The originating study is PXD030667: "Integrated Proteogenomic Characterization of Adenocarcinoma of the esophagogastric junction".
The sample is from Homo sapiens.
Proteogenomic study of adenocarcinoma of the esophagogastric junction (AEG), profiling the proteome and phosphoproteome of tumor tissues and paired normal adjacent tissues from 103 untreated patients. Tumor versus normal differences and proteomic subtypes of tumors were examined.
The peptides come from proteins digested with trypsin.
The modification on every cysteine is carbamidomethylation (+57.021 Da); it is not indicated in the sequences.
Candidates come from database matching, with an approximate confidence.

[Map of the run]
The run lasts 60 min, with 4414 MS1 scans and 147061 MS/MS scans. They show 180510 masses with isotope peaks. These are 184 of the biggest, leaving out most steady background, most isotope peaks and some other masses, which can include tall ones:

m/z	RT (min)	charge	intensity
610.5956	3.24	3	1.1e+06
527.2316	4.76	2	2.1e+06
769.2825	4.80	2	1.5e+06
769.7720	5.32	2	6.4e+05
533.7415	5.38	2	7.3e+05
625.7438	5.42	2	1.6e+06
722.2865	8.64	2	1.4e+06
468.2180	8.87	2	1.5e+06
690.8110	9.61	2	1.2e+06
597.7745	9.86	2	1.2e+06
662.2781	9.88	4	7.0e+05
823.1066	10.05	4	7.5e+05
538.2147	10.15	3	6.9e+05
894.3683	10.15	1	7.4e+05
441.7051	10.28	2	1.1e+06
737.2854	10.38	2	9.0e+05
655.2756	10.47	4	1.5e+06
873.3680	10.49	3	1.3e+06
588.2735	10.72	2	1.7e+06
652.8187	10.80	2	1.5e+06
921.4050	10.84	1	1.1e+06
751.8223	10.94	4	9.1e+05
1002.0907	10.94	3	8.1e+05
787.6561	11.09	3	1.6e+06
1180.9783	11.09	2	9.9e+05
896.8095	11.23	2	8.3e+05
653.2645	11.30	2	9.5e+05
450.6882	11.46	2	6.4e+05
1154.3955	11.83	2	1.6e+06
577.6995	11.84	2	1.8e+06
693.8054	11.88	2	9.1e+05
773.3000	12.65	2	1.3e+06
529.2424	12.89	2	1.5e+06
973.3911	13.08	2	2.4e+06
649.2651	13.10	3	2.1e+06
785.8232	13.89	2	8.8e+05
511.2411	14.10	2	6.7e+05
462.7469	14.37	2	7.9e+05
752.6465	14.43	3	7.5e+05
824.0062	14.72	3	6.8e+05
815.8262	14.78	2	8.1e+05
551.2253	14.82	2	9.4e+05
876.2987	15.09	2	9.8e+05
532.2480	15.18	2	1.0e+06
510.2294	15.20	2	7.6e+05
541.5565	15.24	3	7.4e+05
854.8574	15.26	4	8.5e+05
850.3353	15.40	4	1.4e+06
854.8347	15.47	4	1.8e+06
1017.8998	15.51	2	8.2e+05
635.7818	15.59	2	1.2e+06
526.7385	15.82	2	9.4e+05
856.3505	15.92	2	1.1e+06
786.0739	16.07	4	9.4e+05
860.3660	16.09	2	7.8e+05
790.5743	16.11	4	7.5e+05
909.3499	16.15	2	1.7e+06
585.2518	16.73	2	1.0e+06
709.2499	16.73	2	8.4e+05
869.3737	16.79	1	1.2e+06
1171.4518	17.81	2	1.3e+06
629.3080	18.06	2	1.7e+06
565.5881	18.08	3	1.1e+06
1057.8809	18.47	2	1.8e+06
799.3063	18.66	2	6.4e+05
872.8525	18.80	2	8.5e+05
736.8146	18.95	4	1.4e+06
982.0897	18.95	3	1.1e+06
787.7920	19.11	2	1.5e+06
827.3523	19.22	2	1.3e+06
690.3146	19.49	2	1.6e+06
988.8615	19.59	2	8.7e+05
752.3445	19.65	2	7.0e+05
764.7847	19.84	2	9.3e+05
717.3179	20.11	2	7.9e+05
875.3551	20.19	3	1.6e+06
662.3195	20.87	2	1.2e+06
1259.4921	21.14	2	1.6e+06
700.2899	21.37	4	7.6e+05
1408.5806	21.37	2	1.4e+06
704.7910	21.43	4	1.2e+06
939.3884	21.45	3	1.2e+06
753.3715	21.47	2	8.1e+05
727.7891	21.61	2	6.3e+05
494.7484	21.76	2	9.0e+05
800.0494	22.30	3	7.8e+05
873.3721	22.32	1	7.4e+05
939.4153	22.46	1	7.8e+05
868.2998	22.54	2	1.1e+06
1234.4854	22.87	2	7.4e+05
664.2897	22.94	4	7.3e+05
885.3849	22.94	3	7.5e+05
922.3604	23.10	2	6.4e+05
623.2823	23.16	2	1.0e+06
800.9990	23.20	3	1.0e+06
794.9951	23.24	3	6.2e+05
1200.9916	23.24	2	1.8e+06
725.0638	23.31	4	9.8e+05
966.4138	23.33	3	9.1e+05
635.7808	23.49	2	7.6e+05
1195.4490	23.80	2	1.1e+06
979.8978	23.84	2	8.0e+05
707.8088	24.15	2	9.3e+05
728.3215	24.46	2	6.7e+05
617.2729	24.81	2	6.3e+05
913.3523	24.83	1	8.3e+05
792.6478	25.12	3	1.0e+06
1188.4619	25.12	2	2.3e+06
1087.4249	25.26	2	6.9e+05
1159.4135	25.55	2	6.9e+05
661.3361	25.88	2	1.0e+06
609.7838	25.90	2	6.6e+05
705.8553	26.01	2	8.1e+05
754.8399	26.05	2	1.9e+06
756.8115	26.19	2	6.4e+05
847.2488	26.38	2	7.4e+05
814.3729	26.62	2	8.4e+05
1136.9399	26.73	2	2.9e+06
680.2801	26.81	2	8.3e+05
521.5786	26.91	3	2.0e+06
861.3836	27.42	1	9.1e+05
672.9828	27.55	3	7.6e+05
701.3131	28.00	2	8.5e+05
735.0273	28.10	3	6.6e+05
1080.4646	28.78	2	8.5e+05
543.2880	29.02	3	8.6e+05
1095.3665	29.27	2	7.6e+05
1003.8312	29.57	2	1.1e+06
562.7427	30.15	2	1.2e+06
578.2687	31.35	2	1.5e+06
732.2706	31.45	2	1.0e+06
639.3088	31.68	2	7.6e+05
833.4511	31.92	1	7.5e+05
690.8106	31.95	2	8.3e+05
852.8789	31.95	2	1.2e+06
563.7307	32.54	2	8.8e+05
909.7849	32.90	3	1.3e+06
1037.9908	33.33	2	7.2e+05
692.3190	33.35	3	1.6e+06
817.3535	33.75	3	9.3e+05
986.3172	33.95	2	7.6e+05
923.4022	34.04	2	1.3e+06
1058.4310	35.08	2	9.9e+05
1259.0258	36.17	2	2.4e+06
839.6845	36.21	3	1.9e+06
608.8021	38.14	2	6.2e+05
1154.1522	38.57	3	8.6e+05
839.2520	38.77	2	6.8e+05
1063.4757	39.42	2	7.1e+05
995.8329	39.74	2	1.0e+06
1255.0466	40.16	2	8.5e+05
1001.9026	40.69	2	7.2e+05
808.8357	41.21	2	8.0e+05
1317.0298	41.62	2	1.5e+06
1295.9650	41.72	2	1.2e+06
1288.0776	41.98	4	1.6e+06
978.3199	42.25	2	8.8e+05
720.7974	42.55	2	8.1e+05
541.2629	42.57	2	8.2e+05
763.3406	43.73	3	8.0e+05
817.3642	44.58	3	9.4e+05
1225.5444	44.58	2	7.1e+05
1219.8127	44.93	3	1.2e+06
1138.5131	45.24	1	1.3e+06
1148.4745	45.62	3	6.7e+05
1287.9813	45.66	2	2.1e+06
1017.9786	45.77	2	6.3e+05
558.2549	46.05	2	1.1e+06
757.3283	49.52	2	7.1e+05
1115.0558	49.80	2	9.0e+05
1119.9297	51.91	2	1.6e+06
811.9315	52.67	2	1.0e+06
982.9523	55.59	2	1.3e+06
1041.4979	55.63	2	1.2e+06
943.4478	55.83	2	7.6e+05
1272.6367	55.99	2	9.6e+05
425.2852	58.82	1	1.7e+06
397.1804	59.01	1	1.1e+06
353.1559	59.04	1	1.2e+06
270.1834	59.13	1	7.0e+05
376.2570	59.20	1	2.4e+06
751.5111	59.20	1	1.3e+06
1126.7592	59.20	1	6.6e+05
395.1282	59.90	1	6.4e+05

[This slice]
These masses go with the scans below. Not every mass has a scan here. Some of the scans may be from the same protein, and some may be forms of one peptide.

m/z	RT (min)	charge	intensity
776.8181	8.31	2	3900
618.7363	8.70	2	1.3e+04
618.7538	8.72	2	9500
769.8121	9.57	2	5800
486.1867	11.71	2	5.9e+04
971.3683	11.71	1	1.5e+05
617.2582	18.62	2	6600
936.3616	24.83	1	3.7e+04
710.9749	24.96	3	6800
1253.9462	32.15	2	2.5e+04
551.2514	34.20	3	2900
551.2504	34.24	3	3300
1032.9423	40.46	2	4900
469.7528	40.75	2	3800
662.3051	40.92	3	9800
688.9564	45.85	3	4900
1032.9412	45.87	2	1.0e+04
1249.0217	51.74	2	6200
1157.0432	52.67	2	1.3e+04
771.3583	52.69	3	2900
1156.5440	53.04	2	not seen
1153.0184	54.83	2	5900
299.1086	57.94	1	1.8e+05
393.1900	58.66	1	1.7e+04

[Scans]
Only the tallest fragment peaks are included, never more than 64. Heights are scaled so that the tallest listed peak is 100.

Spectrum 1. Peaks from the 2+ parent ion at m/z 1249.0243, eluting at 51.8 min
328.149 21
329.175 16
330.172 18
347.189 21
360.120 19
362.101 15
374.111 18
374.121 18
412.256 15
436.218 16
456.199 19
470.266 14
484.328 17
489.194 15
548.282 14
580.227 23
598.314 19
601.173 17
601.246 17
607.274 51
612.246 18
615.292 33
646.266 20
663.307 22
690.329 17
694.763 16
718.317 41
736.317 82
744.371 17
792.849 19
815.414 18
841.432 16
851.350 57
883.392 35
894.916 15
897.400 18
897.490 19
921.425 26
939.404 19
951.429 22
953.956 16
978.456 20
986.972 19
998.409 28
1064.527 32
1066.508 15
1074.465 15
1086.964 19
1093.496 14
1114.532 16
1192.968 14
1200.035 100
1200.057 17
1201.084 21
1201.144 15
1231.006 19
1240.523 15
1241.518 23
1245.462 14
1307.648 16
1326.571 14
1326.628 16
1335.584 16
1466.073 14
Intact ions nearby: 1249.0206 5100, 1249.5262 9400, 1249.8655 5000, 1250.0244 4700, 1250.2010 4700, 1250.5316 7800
Labelled peaks: 347.189 y3 +EAK | 607.274 y5 +EM | 736.317 y6 +E | 851.350 y7 +D | 1335.584 y11 | 612.246 b5 | 329.175 y3-H2O | 330.172 y3-NH3 | 718.317 y6-H2O | 1074.465 y9-H2O | 951.429 b8-H3PO4 | 694.763 b11-NH3 2+ | 1200.035 precursor-H3PO4 2+ | 1240.523 precursor-NH3 2+ | 374.121 int(DEE)
Match: [-17.0265]-QLEEERNS[+79.9663]LQDQLDEEMEAK (0.90)

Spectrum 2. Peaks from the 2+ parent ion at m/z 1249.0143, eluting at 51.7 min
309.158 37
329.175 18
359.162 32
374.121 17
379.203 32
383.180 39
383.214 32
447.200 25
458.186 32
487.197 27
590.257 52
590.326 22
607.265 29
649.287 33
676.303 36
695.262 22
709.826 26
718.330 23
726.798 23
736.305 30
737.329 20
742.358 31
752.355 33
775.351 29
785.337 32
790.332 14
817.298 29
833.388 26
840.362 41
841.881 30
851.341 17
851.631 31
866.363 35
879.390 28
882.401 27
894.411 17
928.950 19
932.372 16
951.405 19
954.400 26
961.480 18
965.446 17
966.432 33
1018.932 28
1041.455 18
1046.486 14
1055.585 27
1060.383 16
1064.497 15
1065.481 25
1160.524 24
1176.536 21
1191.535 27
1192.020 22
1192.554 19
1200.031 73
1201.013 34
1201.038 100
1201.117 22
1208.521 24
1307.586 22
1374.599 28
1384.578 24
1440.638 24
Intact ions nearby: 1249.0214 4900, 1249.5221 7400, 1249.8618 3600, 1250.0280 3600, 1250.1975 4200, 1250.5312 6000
Same precursor as scan 1 and at about the same time. Shared peaks include that scan's y5, y6 and y7.
Labelled peaks: 607.265 y5 | 736.305 y6 +E | 851.341 y7 +D | 882.401 b7 | 329.175 y3-H2O | 590.257 y5-NH3 | 894.411 y15-H3PO4 2+ | 951.405 b8-H3PO4 | 1064.497 b9-H3PO4 | 1192.554 b10-H3PO4 | 1307.586 b11-H3PO4 | 718.330 b12-H3PO4 2+ | 1200.031 precursor-H3PO4 2+ | 374.121 int(DEE)
Match: [-17.0265]-QLEEERNS[+79.9663]LQDQLDEEMEAK (0.99)

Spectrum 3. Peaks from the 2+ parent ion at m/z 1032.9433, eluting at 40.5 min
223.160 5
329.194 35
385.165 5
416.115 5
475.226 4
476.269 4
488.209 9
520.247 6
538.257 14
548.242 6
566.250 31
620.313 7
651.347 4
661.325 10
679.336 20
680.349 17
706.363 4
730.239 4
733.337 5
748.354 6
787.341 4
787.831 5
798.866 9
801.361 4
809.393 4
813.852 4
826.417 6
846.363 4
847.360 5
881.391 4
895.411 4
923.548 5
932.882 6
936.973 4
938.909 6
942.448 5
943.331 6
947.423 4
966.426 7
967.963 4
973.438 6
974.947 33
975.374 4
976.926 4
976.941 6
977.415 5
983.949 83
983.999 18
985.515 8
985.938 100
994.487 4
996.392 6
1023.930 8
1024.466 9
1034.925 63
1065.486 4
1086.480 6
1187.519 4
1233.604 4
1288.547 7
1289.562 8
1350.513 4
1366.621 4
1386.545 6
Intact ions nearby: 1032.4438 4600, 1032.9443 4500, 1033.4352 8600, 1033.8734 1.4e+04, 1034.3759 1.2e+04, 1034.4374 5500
Labelled peaks: 943.331 y7 | 1386.545 y11 | 847.360 y14 2+ +GHI | 566.250 b5 | 679.336 b6 +I | 881.391 b8 +SD | 994.487 b9 +L | 1366.621 b12 +QED | 488.209 y4-H3PO4 | 973.438 y8-H3PO4 | 1288.547 y11-H3PO4 | 548.242 b5-H2O | 661.325 b6-H2O | 748.354 b7-H2O | 538.257 a5 | 651.347 a6 | 983.949 precursor-H3PO4 2+ | 1023.930 precursor-H2O 2+ | 1289.562 y11-H3PO4 13C
Match: ELEGHISDLQEDLDS[+79.9663]ER (0.99)

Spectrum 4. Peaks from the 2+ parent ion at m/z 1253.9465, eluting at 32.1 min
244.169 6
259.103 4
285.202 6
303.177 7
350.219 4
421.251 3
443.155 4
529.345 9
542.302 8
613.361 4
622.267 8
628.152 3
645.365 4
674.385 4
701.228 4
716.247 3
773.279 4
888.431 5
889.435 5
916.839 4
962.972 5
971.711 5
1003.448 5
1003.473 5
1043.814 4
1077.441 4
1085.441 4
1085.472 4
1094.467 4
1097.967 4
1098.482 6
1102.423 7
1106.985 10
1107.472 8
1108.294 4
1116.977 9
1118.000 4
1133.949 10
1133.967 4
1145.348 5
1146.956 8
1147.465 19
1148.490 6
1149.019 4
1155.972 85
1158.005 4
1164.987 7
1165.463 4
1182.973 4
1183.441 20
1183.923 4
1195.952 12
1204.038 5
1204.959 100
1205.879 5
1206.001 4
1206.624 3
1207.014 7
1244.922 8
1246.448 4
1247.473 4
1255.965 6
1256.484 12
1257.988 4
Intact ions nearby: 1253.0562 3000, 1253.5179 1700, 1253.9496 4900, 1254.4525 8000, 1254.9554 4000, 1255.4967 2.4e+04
Labelled peaks: no assignments
Match: no peptide assigned

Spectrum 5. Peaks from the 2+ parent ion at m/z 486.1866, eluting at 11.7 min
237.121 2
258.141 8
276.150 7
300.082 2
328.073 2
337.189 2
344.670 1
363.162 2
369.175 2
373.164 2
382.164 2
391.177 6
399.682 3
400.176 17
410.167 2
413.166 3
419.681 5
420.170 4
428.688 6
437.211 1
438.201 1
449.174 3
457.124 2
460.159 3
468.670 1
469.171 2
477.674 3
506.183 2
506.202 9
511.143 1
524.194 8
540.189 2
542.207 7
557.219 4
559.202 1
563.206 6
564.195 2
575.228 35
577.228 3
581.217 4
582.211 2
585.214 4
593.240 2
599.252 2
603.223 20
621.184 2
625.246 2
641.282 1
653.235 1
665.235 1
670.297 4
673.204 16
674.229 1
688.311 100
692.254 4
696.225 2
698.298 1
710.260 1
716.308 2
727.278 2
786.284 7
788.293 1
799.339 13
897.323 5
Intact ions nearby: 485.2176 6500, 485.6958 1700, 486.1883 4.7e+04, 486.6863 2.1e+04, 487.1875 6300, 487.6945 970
Labelled peaks: 276.150 y2 +EK | 391.177 y3 +D | 506.202 y4 +D | 673.204 y5 +S[+79.9663] | 786.284 y6 +L | 696.225 b6 | 258.141 y2-H2O | 373.164 y3-H2O | 575.228 y5-H3PO4 | 688.311 y6-H3PO4 | 897.323 y7-NH3 | 727.278 b7-H3PO4 | 477.674 precursor-NH3 2+ | 511.143 int(LS[+79.9663]DD)
Match: GQLS[+79.9663]DDEK (0.99)

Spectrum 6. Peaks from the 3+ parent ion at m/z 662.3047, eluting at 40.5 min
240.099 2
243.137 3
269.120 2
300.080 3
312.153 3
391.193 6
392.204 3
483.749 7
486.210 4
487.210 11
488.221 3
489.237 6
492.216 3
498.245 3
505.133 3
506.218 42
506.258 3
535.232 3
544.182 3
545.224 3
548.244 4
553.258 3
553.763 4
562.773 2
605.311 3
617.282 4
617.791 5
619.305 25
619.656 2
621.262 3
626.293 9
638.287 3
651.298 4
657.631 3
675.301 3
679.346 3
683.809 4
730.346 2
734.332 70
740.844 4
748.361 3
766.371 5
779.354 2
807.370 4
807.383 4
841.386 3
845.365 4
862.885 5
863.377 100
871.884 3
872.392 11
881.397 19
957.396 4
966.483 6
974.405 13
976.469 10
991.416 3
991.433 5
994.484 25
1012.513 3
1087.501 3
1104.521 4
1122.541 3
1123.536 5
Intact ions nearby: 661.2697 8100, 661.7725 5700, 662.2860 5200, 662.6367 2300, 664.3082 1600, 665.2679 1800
Compared with scan 3, this peptide measures about 79.98 Da lighter. Shared peaks include scan 3's b6, b8 and b9. Shifted by that mass, divided by the ion's charge: scan 3's y14 2+ to 807.370.
Labelled peaks: 391.193 y3 +SER | 506.218 y4 +D | 619.305 y5 +L | 734.332 y6 +D | 863.377 y7 +E | 991.433 y8 +Q | 1104.521 y9 +L | 807.370 y14 2+ | 871.884 y15 2+ +E | 243.137 b2 +EL | 679.346 b6 | 766.371 b7 +S | 881.397 b8 +D | 994.484 b9 +L | 1122.541 b10 +Q | 626.293 b11 2+ +E | 683.809 b12 2+ +D | 841.386 b15 2+ +LDS | 845.365 y7-H2O | 974.405 y8-NH3 | 487.210 y8-H2O 2+ | 1087.501 y9-NH3 | 862.885 y15-H2O 2+ | 548.244 b5-H2O | 748.361 b7-H2O | 976.469 b9-H2O | 553.258 b10-NH3 2+ | 617.282 b11-H2O 2+ | 617.791 b11-NH3 2+ | 675.301 b12-NH3 2+ | 966.483 a9 | 553.763 b10-NH3 2+ 13C
Match: ELEGHISDLQEDLDSER (0.99)

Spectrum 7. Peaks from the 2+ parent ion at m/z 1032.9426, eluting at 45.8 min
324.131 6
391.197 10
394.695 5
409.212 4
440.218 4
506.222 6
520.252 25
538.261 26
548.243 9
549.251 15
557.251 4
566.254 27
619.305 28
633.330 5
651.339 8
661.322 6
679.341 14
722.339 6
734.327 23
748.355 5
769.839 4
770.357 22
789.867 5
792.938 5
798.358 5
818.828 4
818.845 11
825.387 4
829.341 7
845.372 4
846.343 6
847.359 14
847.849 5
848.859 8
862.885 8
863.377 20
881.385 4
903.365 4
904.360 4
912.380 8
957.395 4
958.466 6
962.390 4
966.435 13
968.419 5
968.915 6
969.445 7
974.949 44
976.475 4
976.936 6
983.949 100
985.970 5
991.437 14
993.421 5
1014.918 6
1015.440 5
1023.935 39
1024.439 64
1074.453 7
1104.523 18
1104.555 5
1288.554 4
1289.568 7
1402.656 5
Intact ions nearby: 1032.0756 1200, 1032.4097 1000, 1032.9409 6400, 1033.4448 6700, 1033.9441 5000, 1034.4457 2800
Same precursor as scan 3, but 5 min later. A modification may sit on another residue here, which would move the fragments between the two sites. The peaks in common include scan 3's b5, b6 and y14 2+.
Labelled peaks: 391.197 y3 +SER | 506.222 y4 +D | 619.305 y5 +L | 734.327 y6 +D | 863.377 y7 +E | 991.437 y8 +Q | 1104.523 y9 +L | 818.845 y13 2+ | 847.359 y14 2+ +G | 968.419 y16 2+ +LE | 566.254 b5 | 679.341 b6 +I | 846.343 b7 +S[+79.9663] | 1074.453 b9 +DL | 845.372 y7-H2O | 1288.554 y11-H3PO4 | 798.358 y14-H3PO4 2+ | 862.885 y15-H3PO4 2+ | 903.365 y15-NH3 2+ | 548.243 b5-H2O | 661.322 b6-H2O | 748.355 b7-H3PO4 | 976.475 b9-H3PO4 | 829.341 b14-NH3 2+ | 538.261 a5 | 983.949 precursor-H3PO4 2+ | 1023.935 precursor-H2O 2+ | 1024.439 precursor-NH3 2+ | 324.131 int(EGH) | 968.915 y16 2+ 13C
Match: ELEGHIS[+79.9663]DLQEDLDSER (0.99)

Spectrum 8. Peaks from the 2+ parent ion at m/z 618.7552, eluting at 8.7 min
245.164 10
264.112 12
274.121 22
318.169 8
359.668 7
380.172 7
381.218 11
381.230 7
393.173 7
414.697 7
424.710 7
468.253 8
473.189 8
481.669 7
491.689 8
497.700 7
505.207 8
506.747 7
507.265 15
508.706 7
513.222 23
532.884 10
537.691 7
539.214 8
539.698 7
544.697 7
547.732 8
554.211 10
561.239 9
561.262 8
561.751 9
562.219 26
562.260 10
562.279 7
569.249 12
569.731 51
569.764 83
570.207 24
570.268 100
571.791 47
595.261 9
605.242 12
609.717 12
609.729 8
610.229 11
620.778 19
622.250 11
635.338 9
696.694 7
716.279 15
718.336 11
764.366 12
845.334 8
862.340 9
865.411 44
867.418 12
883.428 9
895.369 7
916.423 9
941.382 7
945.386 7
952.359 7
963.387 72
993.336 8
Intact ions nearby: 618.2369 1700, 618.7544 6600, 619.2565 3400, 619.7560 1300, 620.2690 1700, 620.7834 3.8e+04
Labelled peaks: 381.230 y3 +HPK | 605.242 y5 +GS[+79.9663] | 862.340 y7 +EQ | 963.387 y8 +T | 562.219 y9 2+ +C | 274.121 b2 +LC | 993.336 b8 | 507.265 y5-H3PO4 | 716.279 y6-NH3 | 318.169 y6-H3PO4 2+ | 764.366 y7-H3PO4 | 865.411 y8-H3PO4 | 945.386 y8-H2O | 473.189 y8-H2O 2+ | 513.222 y9-H3PO4 2+ | 895.369 b8-H3PO4 | 569.764 precursor-H3PO4 2+ | 570.268 precursor-H3PO4 2+ 13C
Match: LCTEQGS[+79.9663]HPK (0.99)

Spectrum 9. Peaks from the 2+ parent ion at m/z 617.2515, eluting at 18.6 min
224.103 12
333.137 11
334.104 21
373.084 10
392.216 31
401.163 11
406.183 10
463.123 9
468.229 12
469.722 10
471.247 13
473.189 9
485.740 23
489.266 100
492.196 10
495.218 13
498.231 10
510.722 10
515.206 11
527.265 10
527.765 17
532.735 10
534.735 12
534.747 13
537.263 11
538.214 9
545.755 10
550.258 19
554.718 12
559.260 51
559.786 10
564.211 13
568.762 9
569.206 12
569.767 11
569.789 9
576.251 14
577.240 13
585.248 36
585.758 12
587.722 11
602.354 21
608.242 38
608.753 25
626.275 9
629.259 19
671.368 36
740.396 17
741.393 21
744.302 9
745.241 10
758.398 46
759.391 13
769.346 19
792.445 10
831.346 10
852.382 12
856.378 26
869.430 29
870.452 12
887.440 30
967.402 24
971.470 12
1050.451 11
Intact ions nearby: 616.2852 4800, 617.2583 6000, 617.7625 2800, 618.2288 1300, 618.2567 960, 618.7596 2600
Labelled peaks: 392.216 y4 | 489.266 y5 +P | 602.354 y6 +L | 769.346 y7 +S[+79.9663] | 856.378 y8 +S | 745.241 b6 | 471.247 y5-H2O | 671.368 y7-H3PO4 | 758.398 y8-H3PO4 | 887.440 y9-H3PO4 | 967.402 y9-H2O | 534.735 y10-H2O 2+ | 401.163 b4-CH4SO | 831.346 b8-H3PO4 | 608.242 precursor-H2O 2+ | 608.753 precursor-NH3 2+
Match: M[+15.9949]TESS[+79.9663]LPSASK (0.95)

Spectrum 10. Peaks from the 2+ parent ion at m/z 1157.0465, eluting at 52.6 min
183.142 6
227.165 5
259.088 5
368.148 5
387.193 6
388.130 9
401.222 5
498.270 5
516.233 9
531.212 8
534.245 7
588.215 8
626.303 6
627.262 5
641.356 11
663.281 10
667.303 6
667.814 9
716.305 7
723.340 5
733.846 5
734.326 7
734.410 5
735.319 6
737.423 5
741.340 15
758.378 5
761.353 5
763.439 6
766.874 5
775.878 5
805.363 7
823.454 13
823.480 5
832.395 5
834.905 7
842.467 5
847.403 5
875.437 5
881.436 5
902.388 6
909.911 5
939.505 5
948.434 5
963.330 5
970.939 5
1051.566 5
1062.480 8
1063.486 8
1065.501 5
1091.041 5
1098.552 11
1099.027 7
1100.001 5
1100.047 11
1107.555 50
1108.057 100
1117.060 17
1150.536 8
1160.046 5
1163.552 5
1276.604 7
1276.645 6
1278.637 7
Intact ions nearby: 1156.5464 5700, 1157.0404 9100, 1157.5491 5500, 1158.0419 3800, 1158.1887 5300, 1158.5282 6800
Labelled peaks: 534.245 y4 | 663.281 y5 +E | 734.326 y6 +A | 847.403 y7 +L | 1062.480 y9 +TN | 1163.552 y10 +T | 1276.645 y11 +L | 1100.001 y18 2+ | 641.356 b5 | 387.193 y3-H2O | 516.233 y4-H2O | 716.305 y6-H2O | 737.423 b6-NH3 | 823.480 b7-H3PO4 | 1051.566 b9-H3PO4 | 667.814 b11-NH3 2+ | 881.436 b15-NH3 2+ | 1107.555 precursor-H3PO4 2+ | 1063.486 y9 13C | 1108.057 precursor-H3PO4 2+ 13C
Match: LLEERIS[+79.9663]DLTTNLAEEEEK selected as M+1 (0.98)

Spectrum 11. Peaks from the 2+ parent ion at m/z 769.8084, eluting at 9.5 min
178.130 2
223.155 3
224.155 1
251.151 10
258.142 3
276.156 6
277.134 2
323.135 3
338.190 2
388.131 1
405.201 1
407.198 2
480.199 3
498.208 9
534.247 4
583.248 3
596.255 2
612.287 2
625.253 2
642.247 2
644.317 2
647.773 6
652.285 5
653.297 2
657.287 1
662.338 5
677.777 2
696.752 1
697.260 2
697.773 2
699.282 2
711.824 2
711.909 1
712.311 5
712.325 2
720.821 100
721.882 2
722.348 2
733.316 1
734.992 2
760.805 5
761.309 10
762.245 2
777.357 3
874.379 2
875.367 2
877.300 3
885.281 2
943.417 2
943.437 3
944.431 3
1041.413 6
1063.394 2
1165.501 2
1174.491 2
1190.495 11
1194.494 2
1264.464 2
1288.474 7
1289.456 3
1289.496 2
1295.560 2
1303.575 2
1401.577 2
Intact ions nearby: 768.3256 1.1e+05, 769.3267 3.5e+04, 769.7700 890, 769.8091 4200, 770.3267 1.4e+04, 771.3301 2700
Labelled peaks: 276.156 y2 +EK | 405.201 y3 +E | 534.247 y4 +E | 662.338 y5 +K | 777.357 y6 +D | 1041.413 y8 +PS[+79.9663] | 1288.474 y10 +SC | 1401.577 y11 +I | 251.151 b2 +HI | 498.208 b4 +SC | 877.300 b7 +PS[+79.9663]D | 696.752 b11 2+ | 258.142 y2-H2O | 644.317 y5-H2O | 943.437 y8-H3PO4 | 1190.495 y10-H3PO4 | 1303.575 y11-H3PO4 | 652.285 y11-H3PO4 2+ | 480.199 b4-H2O | 1165.501 b10-H3PO4 | 583.248 b10-H3PO4 2+ | 647.773 b11-H3PO4 2+ | 223.155 a2 | 720.821 precursor-H3PO4 2+ | 760.805 precursor-H2O 2+ | 761.309 precursor-NH3 2+ | 697.260 b11 2+ 13C
Match: HISCPS[+79.9663]DKEEEK (0.99)

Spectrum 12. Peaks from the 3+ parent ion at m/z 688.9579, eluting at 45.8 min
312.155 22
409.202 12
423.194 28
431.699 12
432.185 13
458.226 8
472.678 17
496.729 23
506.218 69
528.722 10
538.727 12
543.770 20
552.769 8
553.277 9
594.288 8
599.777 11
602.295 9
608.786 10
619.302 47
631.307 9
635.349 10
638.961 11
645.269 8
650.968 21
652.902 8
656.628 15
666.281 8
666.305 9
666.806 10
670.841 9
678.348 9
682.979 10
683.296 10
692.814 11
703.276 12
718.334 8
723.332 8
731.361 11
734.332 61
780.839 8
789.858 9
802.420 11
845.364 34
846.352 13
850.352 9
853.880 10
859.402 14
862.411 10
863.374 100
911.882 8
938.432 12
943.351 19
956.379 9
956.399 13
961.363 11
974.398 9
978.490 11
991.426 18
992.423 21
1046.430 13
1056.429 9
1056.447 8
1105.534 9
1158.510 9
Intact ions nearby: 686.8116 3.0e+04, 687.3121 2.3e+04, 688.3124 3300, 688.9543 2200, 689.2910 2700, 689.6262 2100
The same neutral mass as scan 7, at another charge and at about the same time. Recurring here: that scan's b7, y4, y5, y6, y7 and y8.
Labelled peaks: 506.218 y4 | 619.302 y5 +L | 734.332 y6 +D | 863.374 y7 +E | 432.185 y7 2+ | 991.426 y8 +Q | 552.769 y9 2+ +L | 911.882 y15 2+ | 846.352 b7 | 961.363 b8 +D | 666.281 b11 2+ +LQE | 845.364 y7-H2O | 423.194 y7-H2O 2+ | 974.398 y8-NH3 | 943.351 b8-H2O | 1056.447 b9-H2O | 528.722 b9-H2O 2+ | 731.361 b13-H3PO4 2+ | 683.296 precursor-NH3 3+ | 992.423 y8 13C
Match: ELEGHIS[+79.9663]DLQEDLDSER (0.99)

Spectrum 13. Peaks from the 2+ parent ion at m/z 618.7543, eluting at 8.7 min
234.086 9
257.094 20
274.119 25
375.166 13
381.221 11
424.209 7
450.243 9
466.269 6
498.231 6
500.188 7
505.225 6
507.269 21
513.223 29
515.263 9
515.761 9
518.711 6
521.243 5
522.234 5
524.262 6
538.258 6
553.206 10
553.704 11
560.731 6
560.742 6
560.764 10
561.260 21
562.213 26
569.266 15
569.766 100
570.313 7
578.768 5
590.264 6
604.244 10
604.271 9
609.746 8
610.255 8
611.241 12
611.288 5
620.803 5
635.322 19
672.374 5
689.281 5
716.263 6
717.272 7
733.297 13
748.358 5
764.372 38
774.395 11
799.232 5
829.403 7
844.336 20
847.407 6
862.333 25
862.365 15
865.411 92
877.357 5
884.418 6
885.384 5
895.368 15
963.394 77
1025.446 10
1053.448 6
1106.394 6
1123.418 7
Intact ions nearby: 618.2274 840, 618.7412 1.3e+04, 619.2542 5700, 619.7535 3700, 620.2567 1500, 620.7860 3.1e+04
The same precursor as scan 8 and at about the same time. Recurring here: that scan's b2, y3, y7, y8 and y9 2+.
Labelled peaks: 381.221 y3 +HPK | 733.297 y6 +QGS[+79.9663] | 862.333 y7 +E | 963.394 y8 +T | 1123.418 y9 +C | 562.213 y9 2+ | 274.119 b2 +LC | 375.166 b3 +T | 689.281 b6 +EQG | 450.243 y4-H3PO4 | 507.269 y5-H3PO4 | 635.322 y6-H3PO4 | 716.263 y6-NH3 | 764.372 y7-H3PO4 | 844.336 y7-H2O | 865.411 y8-H3PO4 | 1025.446 y9-H3PO4 | 1106.394 y9-NH3 | 513.223 y9-H3PO4 2+ | 553.206 y9-H2O 2+ | 553.704 y9-NH3 2+ | 895.368 b8-H3PO4 | 569.766 precursor-H3PO4 2+ | 609.746 precursor-H2O 2+
Match: LCTEQGS[+79.9663]HPK (0.99)

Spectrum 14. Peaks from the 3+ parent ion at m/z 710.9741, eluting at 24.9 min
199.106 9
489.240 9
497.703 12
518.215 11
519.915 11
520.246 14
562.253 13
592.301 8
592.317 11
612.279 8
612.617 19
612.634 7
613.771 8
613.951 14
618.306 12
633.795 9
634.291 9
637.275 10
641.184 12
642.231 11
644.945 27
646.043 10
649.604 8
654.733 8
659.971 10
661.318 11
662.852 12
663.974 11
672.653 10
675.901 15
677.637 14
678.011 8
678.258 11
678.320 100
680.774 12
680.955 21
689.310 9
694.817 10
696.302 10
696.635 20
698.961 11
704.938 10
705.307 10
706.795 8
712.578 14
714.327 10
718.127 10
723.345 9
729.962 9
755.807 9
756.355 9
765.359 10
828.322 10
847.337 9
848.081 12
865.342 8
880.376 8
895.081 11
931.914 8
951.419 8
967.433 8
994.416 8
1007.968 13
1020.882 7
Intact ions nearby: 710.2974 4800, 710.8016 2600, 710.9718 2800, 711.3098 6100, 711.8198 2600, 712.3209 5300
Labelled peaks: 880.376 y7 | 633.795 y10 2+ +EKE | 644.945 y15 3+ | 199.106 b2 +TP | 994.416 b8 | 497.703 b8 2+ | 828.322 b13 2+ | 847.337 b7-H2O | 678.320 precursor-H3PO4 3+ | 705.307 precursor-NH3 3+ | 634.291 y10 2+ 13C
Match: TPS[+79.9663]KEEIEKECEDTSLR (0.70); T[+79.9663]PSKEEIEKECEDTSLR (0.20)

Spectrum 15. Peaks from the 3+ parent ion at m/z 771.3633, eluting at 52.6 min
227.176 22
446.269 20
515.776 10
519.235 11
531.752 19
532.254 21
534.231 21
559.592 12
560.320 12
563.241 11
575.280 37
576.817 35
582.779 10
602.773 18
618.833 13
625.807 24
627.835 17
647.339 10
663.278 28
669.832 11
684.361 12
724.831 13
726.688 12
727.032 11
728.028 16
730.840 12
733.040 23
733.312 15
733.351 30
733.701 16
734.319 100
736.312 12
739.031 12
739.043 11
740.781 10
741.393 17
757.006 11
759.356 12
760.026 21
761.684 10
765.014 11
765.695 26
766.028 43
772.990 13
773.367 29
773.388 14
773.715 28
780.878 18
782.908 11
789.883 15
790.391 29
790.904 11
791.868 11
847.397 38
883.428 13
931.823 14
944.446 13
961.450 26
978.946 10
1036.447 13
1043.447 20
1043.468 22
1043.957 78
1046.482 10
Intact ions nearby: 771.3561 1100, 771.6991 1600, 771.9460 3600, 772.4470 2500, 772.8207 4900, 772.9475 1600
Labelled peaks: 663.278 y5 | 734.319 y6 +A | 847.397 y7 +L | 961.450 y8 +N | 531.752 y9 2+ +T | 978.946 y16 2+ | 1043.468 y17 2+ +E | 227.176 b2 +LL | 575.280 b9 2+ | 625.807 b10 2+ +T | 733.351 b12 2+ +TN | 789.883 b13 2+ +L | 730.840 y13-H3PO4 2+ | 576.817 b10-H3PO4 2+ | 684.361 b12-H3PO4 2+ | 724.831 b12-NH3 2+ | 780.878 b13-H2O 2+ | 765.695 precursor-NH3 3+ | 532.254 y9 2+ 13C | 766.028 precursor-NH3 3+ 13C | 790.391 b13 2+ 13C
Match: LLEERIS[+79.9663]DLTTNLAEEEEK (0.80); LLEERISDLT[+79.9663]TNLAEEEEK (0.15)

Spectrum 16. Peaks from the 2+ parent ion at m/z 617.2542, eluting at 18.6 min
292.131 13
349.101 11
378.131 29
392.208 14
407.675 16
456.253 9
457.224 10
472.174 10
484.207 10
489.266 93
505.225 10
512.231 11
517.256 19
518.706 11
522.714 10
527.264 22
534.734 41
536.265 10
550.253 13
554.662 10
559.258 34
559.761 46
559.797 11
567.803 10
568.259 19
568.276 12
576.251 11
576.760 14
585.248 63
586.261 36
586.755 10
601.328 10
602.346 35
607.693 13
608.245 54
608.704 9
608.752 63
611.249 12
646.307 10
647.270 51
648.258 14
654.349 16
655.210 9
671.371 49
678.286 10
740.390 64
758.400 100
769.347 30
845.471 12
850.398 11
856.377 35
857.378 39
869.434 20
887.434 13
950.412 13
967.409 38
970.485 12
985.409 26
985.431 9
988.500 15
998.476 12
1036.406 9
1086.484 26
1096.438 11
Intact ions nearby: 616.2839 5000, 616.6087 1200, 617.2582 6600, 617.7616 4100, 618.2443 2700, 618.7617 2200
Same precursor as scan 9 and at about the same time. Shared peaks include scan 9's y4, y5, y6, y7 and y8.
Labelled peaks: 392.208 y4 | 489.266 y5 +P | 602.346 y6 +L | 769.347 y7 +S[+79.9663] | 856.377 y8 +S | 985.431 y9 +E | 1086.484 y10 +T | 378.131 b3 +M[+15.9949]TE | 671.371 y7-H3PO4 | 758.400 y8-H3PO4 | 887.434 y9-H3PO4 | 967.409 y9-H2O | 484.207 y9-H2O 2+ | 988.500 y10-H3PO4 | 534.734 y10-H2O 2+ | 647.270 b6-H3PO4 | 568.276 precursor-H3PO4 2+ | 608.245 precursor-H2O 2+ | 608.752 precursor-NH3 2+
Match: M[+15.9949]TESS[+79.9663]LPSASK (0.98)

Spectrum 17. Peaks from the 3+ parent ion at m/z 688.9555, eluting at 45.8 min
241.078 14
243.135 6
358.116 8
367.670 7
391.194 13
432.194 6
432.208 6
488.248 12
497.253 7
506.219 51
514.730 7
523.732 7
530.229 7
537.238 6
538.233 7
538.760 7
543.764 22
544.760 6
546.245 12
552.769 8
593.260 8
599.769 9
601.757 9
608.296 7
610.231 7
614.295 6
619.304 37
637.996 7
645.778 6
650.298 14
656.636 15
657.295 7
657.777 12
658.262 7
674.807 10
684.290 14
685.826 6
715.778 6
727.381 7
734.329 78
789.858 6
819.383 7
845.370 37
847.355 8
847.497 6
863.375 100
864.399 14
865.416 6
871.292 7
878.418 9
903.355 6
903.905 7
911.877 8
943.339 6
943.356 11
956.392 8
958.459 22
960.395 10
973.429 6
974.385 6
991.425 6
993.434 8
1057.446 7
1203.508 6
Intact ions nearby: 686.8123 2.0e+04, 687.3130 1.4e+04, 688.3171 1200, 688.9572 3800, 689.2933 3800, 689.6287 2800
The same precursor as scan 12 and at about the same time. Shared peaks include that scan's y4, y5, y6, y7, y7 2+, y8, y9 2+ and y15 2+.
Labelled peaks: 391.194 y3 +SER | 506.219 y4 +D | 619.304 y5 +L | 734.329 y6 +D | 367.670 y6 2+ | 863.375 y7 +E | 432.194 y7 2+ | 991.425 y8 +Q | 552.769 y9 2+ +L | 847.355 y14 2+ | 911.877 y15 2+ +E | 243.135 b2 +EL | 601.757 b10 2+ | 845.370 y7-H2O | 973.429 y8-H2O | 543.764 y9-H2O 2+ | 903.355 y15-NH3 2+ | 943.356 b8-H2O | 674.807 b12-H3PO4 2+
Match: ELEGHIS[+79.9663]DLQEDLDSER (0.99)

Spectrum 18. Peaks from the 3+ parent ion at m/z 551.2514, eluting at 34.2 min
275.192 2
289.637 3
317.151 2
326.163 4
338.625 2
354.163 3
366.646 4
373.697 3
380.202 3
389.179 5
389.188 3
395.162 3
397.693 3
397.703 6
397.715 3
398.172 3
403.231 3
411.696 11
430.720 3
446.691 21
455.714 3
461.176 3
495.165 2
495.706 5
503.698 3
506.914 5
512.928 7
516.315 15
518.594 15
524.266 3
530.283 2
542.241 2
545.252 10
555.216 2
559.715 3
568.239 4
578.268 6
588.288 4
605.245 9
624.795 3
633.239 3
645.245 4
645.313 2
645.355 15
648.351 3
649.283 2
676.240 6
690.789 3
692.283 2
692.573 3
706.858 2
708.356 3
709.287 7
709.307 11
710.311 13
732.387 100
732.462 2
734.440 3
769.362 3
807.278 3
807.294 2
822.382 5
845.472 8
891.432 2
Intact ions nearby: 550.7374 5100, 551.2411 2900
Labelled peaks: 403.231 y3 +EVR | 516.315 y4 +L | 645.355 y5 +E | 732.387 y6 +S | 845.472 y7 +I | 769.362 y12 2+ | 380.202 b3 +NKH | 676.240 b5 +ES[+79.9663] | 338.625 b5 2+ | 807.278 b6 +M | 578.268 b5-H3PO4 | 289.637 b5-H3PO4 2+ | 709.307 b6-H3PO4 | 822.382 b7-H3PO4 | 411.696 b7-H3PO4 2+ | 559.715 b9-H2O 2+ | 518.594 precursor-H3PO4 3+ | 545.252 precursor-H2O 3+
Match: NKHES[+79.9663]MISELEVR (0.99)

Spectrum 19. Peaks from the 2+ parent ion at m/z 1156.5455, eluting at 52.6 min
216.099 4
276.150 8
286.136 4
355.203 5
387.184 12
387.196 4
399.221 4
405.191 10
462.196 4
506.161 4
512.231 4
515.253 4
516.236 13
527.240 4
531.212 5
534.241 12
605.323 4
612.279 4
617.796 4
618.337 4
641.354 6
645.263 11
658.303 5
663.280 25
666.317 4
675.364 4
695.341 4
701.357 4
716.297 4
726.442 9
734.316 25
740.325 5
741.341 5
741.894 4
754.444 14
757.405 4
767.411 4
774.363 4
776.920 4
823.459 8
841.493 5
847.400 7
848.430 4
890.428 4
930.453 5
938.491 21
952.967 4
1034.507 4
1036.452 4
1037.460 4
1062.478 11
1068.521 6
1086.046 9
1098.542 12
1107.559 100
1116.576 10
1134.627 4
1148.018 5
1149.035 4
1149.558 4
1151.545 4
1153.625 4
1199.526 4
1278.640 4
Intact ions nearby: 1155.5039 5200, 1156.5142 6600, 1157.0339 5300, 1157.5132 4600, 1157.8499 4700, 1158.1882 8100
Labelled peaks: 276.150 y2 +EK | 405.191 y3 +E | 534.241 y4 +E | 663.280 y5 +E | 734.316 y6 +A | 847.400 y7 +L | 1062.478 y9 +TN | 641.354 b5 | 754.444 b6 +I | 1036.452 b8 +S[+79.9663]D | 1149.558 b9 +L | 387.184 y3-H2O | 516.236 y4-H2O | 645.263 y5-H2O | 716.297 y6-H2O | 823.459 b7-H3PO4 | 938.491 b8-H3PO4 | 1034.507 b18-H3PO4 2+ | 726.442 a6 | 1107.559 precursor-H3PO4 2+ | 1148.018 precursor-NH3 2+ | 1037.460 b8 13C
Match: LLEERIS[+79.9663]DLTTNLAEEEEK (0.99)

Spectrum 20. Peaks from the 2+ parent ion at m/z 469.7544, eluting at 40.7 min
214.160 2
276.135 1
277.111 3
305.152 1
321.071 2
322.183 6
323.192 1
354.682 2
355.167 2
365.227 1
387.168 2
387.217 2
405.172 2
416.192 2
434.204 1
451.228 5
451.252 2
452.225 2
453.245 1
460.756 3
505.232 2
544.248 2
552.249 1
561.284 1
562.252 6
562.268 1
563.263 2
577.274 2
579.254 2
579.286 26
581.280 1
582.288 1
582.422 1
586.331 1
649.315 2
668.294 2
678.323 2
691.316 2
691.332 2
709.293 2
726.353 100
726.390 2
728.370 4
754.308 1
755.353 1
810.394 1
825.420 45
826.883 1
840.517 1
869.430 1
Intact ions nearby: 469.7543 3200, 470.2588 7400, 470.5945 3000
Labelled peaks: 322.183 y2 +FR | 451.228 y3 +E | 579.286 y4 +Q | 726.353 y5 +F | 825.420 y6 +V | 434.204 y3-NH3 | 355.167 y5-NH3 2+ | 276.135 int(FQ) | 405.172 int(FQE)
Match: IVFQEFR (0.95)

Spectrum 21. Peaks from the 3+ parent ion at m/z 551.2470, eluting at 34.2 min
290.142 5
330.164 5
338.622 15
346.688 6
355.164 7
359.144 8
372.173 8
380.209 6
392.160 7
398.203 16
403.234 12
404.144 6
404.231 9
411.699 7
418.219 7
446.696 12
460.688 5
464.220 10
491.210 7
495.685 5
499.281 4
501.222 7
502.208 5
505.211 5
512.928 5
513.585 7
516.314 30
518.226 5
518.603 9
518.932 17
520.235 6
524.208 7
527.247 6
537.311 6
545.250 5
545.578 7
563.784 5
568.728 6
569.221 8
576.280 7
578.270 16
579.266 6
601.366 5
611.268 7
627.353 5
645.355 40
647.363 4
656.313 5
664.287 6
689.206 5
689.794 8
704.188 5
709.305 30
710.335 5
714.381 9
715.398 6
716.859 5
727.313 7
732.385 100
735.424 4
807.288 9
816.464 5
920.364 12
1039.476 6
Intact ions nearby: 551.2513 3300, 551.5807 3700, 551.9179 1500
Same precursor as scan 18 and at about the same time. Shared peaks include scan 18's b3, b5 2+, b6, y3, y4, y5 and y6.
Labelled peaks: 403.234 y3 +EVR | 516.314 y4 +L | 645.355 y5 +E | 732.385 y6 +S | 380.209 b3 +NKH | 338.622 b5 2+ +ES[+79.9663] | 807.288 b6 +M | 404.144 b6 2+ | 920.364 b7 +I | 460.688 b7 2+ | 568.728 b9 2+ +SE | 689.794 b11 2+ +LE | 499.281 y4-NH3 | 627.353 y5-H2O | 714.381 y6-H2O | 656.313 y11-H3PO4 2+ | 578.270 b5-H3PO4 | 709.305 b6-H3PO4 | 355.164 b6-H3PO4 2+ | 411.699 b7-H3PO4 2+ | 495.685 b8-NH3 2+ | 576.280 b10-H3PO4 2+ | 518.603 precursor-H3PO4 3+ | 545.250 precursor-H2O 3+ | 545.578 precursor-NH3 3+ | 330.164 int(ISE)
Match: NKHES[+79.9663]MISELEVR (0.99)

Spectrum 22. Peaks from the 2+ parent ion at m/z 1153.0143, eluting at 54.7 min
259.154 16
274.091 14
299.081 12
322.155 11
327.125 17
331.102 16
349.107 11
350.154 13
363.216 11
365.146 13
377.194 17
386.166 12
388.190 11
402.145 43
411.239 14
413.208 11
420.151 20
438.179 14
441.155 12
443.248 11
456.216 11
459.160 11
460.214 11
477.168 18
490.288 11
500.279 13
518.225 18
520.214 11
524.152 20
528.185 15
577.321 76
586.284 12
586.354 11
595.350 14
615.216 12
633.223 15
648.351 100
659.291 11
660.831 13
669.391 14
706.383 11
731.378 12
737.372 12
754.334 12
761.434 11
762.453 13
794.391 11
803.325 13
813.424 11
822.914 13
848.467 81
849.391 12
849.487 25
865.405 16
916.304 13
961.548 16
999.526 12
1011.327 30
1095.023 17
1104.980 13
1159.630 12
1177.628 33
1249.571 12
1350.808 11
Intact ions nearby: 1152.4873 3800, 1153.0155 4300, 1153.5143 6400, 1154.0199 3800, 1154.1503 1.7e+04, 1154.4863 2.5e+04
Labelled peaks: 490.288 y4 | 577.321 y5 +S | 648.351 y6 +A | 761.434 y7 +L | 848.467 y8 +S | 961.548 y9 +L | 1177.628 y11 +SE | 420.151 b4 | 477.168 b5 +G | 331.102 b3-H2O | 402.145 b4-H2O | 459.160 b5-H2O | 633.223 b7-H3PO4 | 1011.327 b10-H2O | 443.248 int(ELSL)
Match: CSTAGSS[+79.9663]PNSVSELSLASLTEK (0.75); CSTAGS[+79.9663]SPNSVSELSLASLTEK (0.05); CSTAGSSPNS[+79.9663]VSELSLASLTEK (0.05)

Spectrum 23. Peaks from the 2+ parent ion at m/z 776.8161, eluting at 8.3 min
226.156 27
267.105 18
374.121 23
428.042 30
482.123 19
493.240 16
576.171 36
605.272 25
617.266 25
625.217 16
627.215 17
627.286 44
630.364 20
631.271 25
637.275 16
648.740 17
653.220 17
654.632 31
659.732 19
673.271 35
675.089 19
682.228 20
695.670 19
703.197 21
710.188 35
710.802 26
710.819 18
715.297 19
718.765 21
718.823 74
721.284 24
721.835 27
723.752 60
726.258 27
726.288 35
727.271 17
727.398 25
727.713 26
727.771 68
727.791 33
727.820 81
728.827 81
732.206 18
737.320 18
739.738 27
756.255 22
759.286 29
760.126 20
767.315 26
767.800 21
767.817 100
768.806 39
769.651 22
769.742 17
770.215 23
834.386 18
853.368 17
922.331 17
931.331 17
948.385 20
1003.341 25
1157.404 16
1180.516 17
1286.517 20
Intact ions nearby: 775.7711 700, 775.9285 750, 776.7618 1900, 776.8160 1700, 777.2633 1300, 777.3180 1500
Labelled peaks: 931.331 y8 | 1286.517 y11 +LNQ | 267.105 b2 +EH | 605.272 b5-NH3 | 727.820 precursor-H3PO4 2+ | 767.817 precursor-H2O 2+
Match: EHLNQGSS[+79.9663]QETDK (0.20); EHLNQGSSQET[+79.9663]DK (0.20); EHLNQGS[+79.9663]SQETDK (0.20); another sequence or form (0.40)

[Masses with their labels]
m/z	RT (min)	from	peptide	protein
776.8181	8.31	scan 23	EHLNQGSS[+79.9663]QETDK (only a guess)	SCG2, if the peptide is right
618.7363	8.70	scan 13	LCTEQGS[+79.9663]HPK	MYH11
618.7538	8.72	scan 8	LCTEQGS[+79.9663]HPK	MYH11
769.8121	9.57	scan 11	HISCPS[+79.9663]DKEEEK	R3HDM2
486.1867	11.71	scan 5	GQLS[+79.9663]DDEK	MYH11
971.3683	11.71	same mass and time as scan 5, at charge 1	GQLS[+79.9663]DDEK	MYH11
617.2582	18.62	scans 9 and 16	M[+15.9949]TESS[+79.9663]LPSASK	MYH11
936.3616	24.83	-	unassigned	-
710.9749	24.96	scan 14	TPS[+79.9663]KEEIEKECEDTSLR (site uncertain)	R3HDM2
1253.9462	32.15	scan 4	unassigned	-
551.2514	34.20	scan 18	NKHES[+79.9663]MISELEVR	MYH11
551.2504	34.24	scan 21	NKHES[+79.9663]MISELEVR	MYH11
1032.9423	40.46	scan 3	ELEGHISDLQEDLDS[+79.9663]ER	MYH11
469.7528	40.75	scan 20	IVFQEFR	MYH11 (or a close relative)
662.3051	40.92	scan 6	ELEGHISDLQEDLDSER	MYH11
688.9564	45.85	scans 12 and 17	ELEGHIS[+79.9663]DLQEDLDSER	MYH11
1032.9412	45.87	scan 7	ELEGHIS[+79.9663]DLQEDLDSER	MYH11
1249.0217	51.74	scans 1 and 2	[-17.0265]-QLEEERNS[+79.9663]LQDQLDEEMEAK	MYH11
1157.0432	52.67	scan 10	LLEERIS[+79.9663]DLTTNLAEEEEK selected as M+1	MYH11
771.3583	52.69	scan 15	LLEERIS[+79.9663]DLTTNLAEEEEK (site uncertain)	MYH11
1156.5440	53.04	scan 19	LLEERIS[+79.9663]DLTTNLAEEEEK	MYH11
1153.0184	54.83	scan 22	CSTAGSS[+79.9663]PNSVSELSLASLTEK (site uncertain)	SPECC1
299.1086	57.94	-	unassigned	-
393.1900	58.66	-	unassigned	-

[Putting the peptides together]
- Scans 1, 2, 3, 5, 6, 7, 8, 9, 10, 12, 13, 15, 16, 17, 18, 19, 20 and 21: 8 peptides of Myosin-11 (MYH11, P35749). These scans cover residues 5-12, 553-562, 634-644, 719-725, 1003-1021, 1030-1042, 1115-1131 and 1340-1359 of its 1972 residues. 1 of the peptides could also come from a close relative.
- Scans 11 and 14: 2 peptides of R3H domain-containing protein 2 (R3HDM2, Q9Y2K5). These scans cover residues 35-51 and 104-115 of its 976 residues.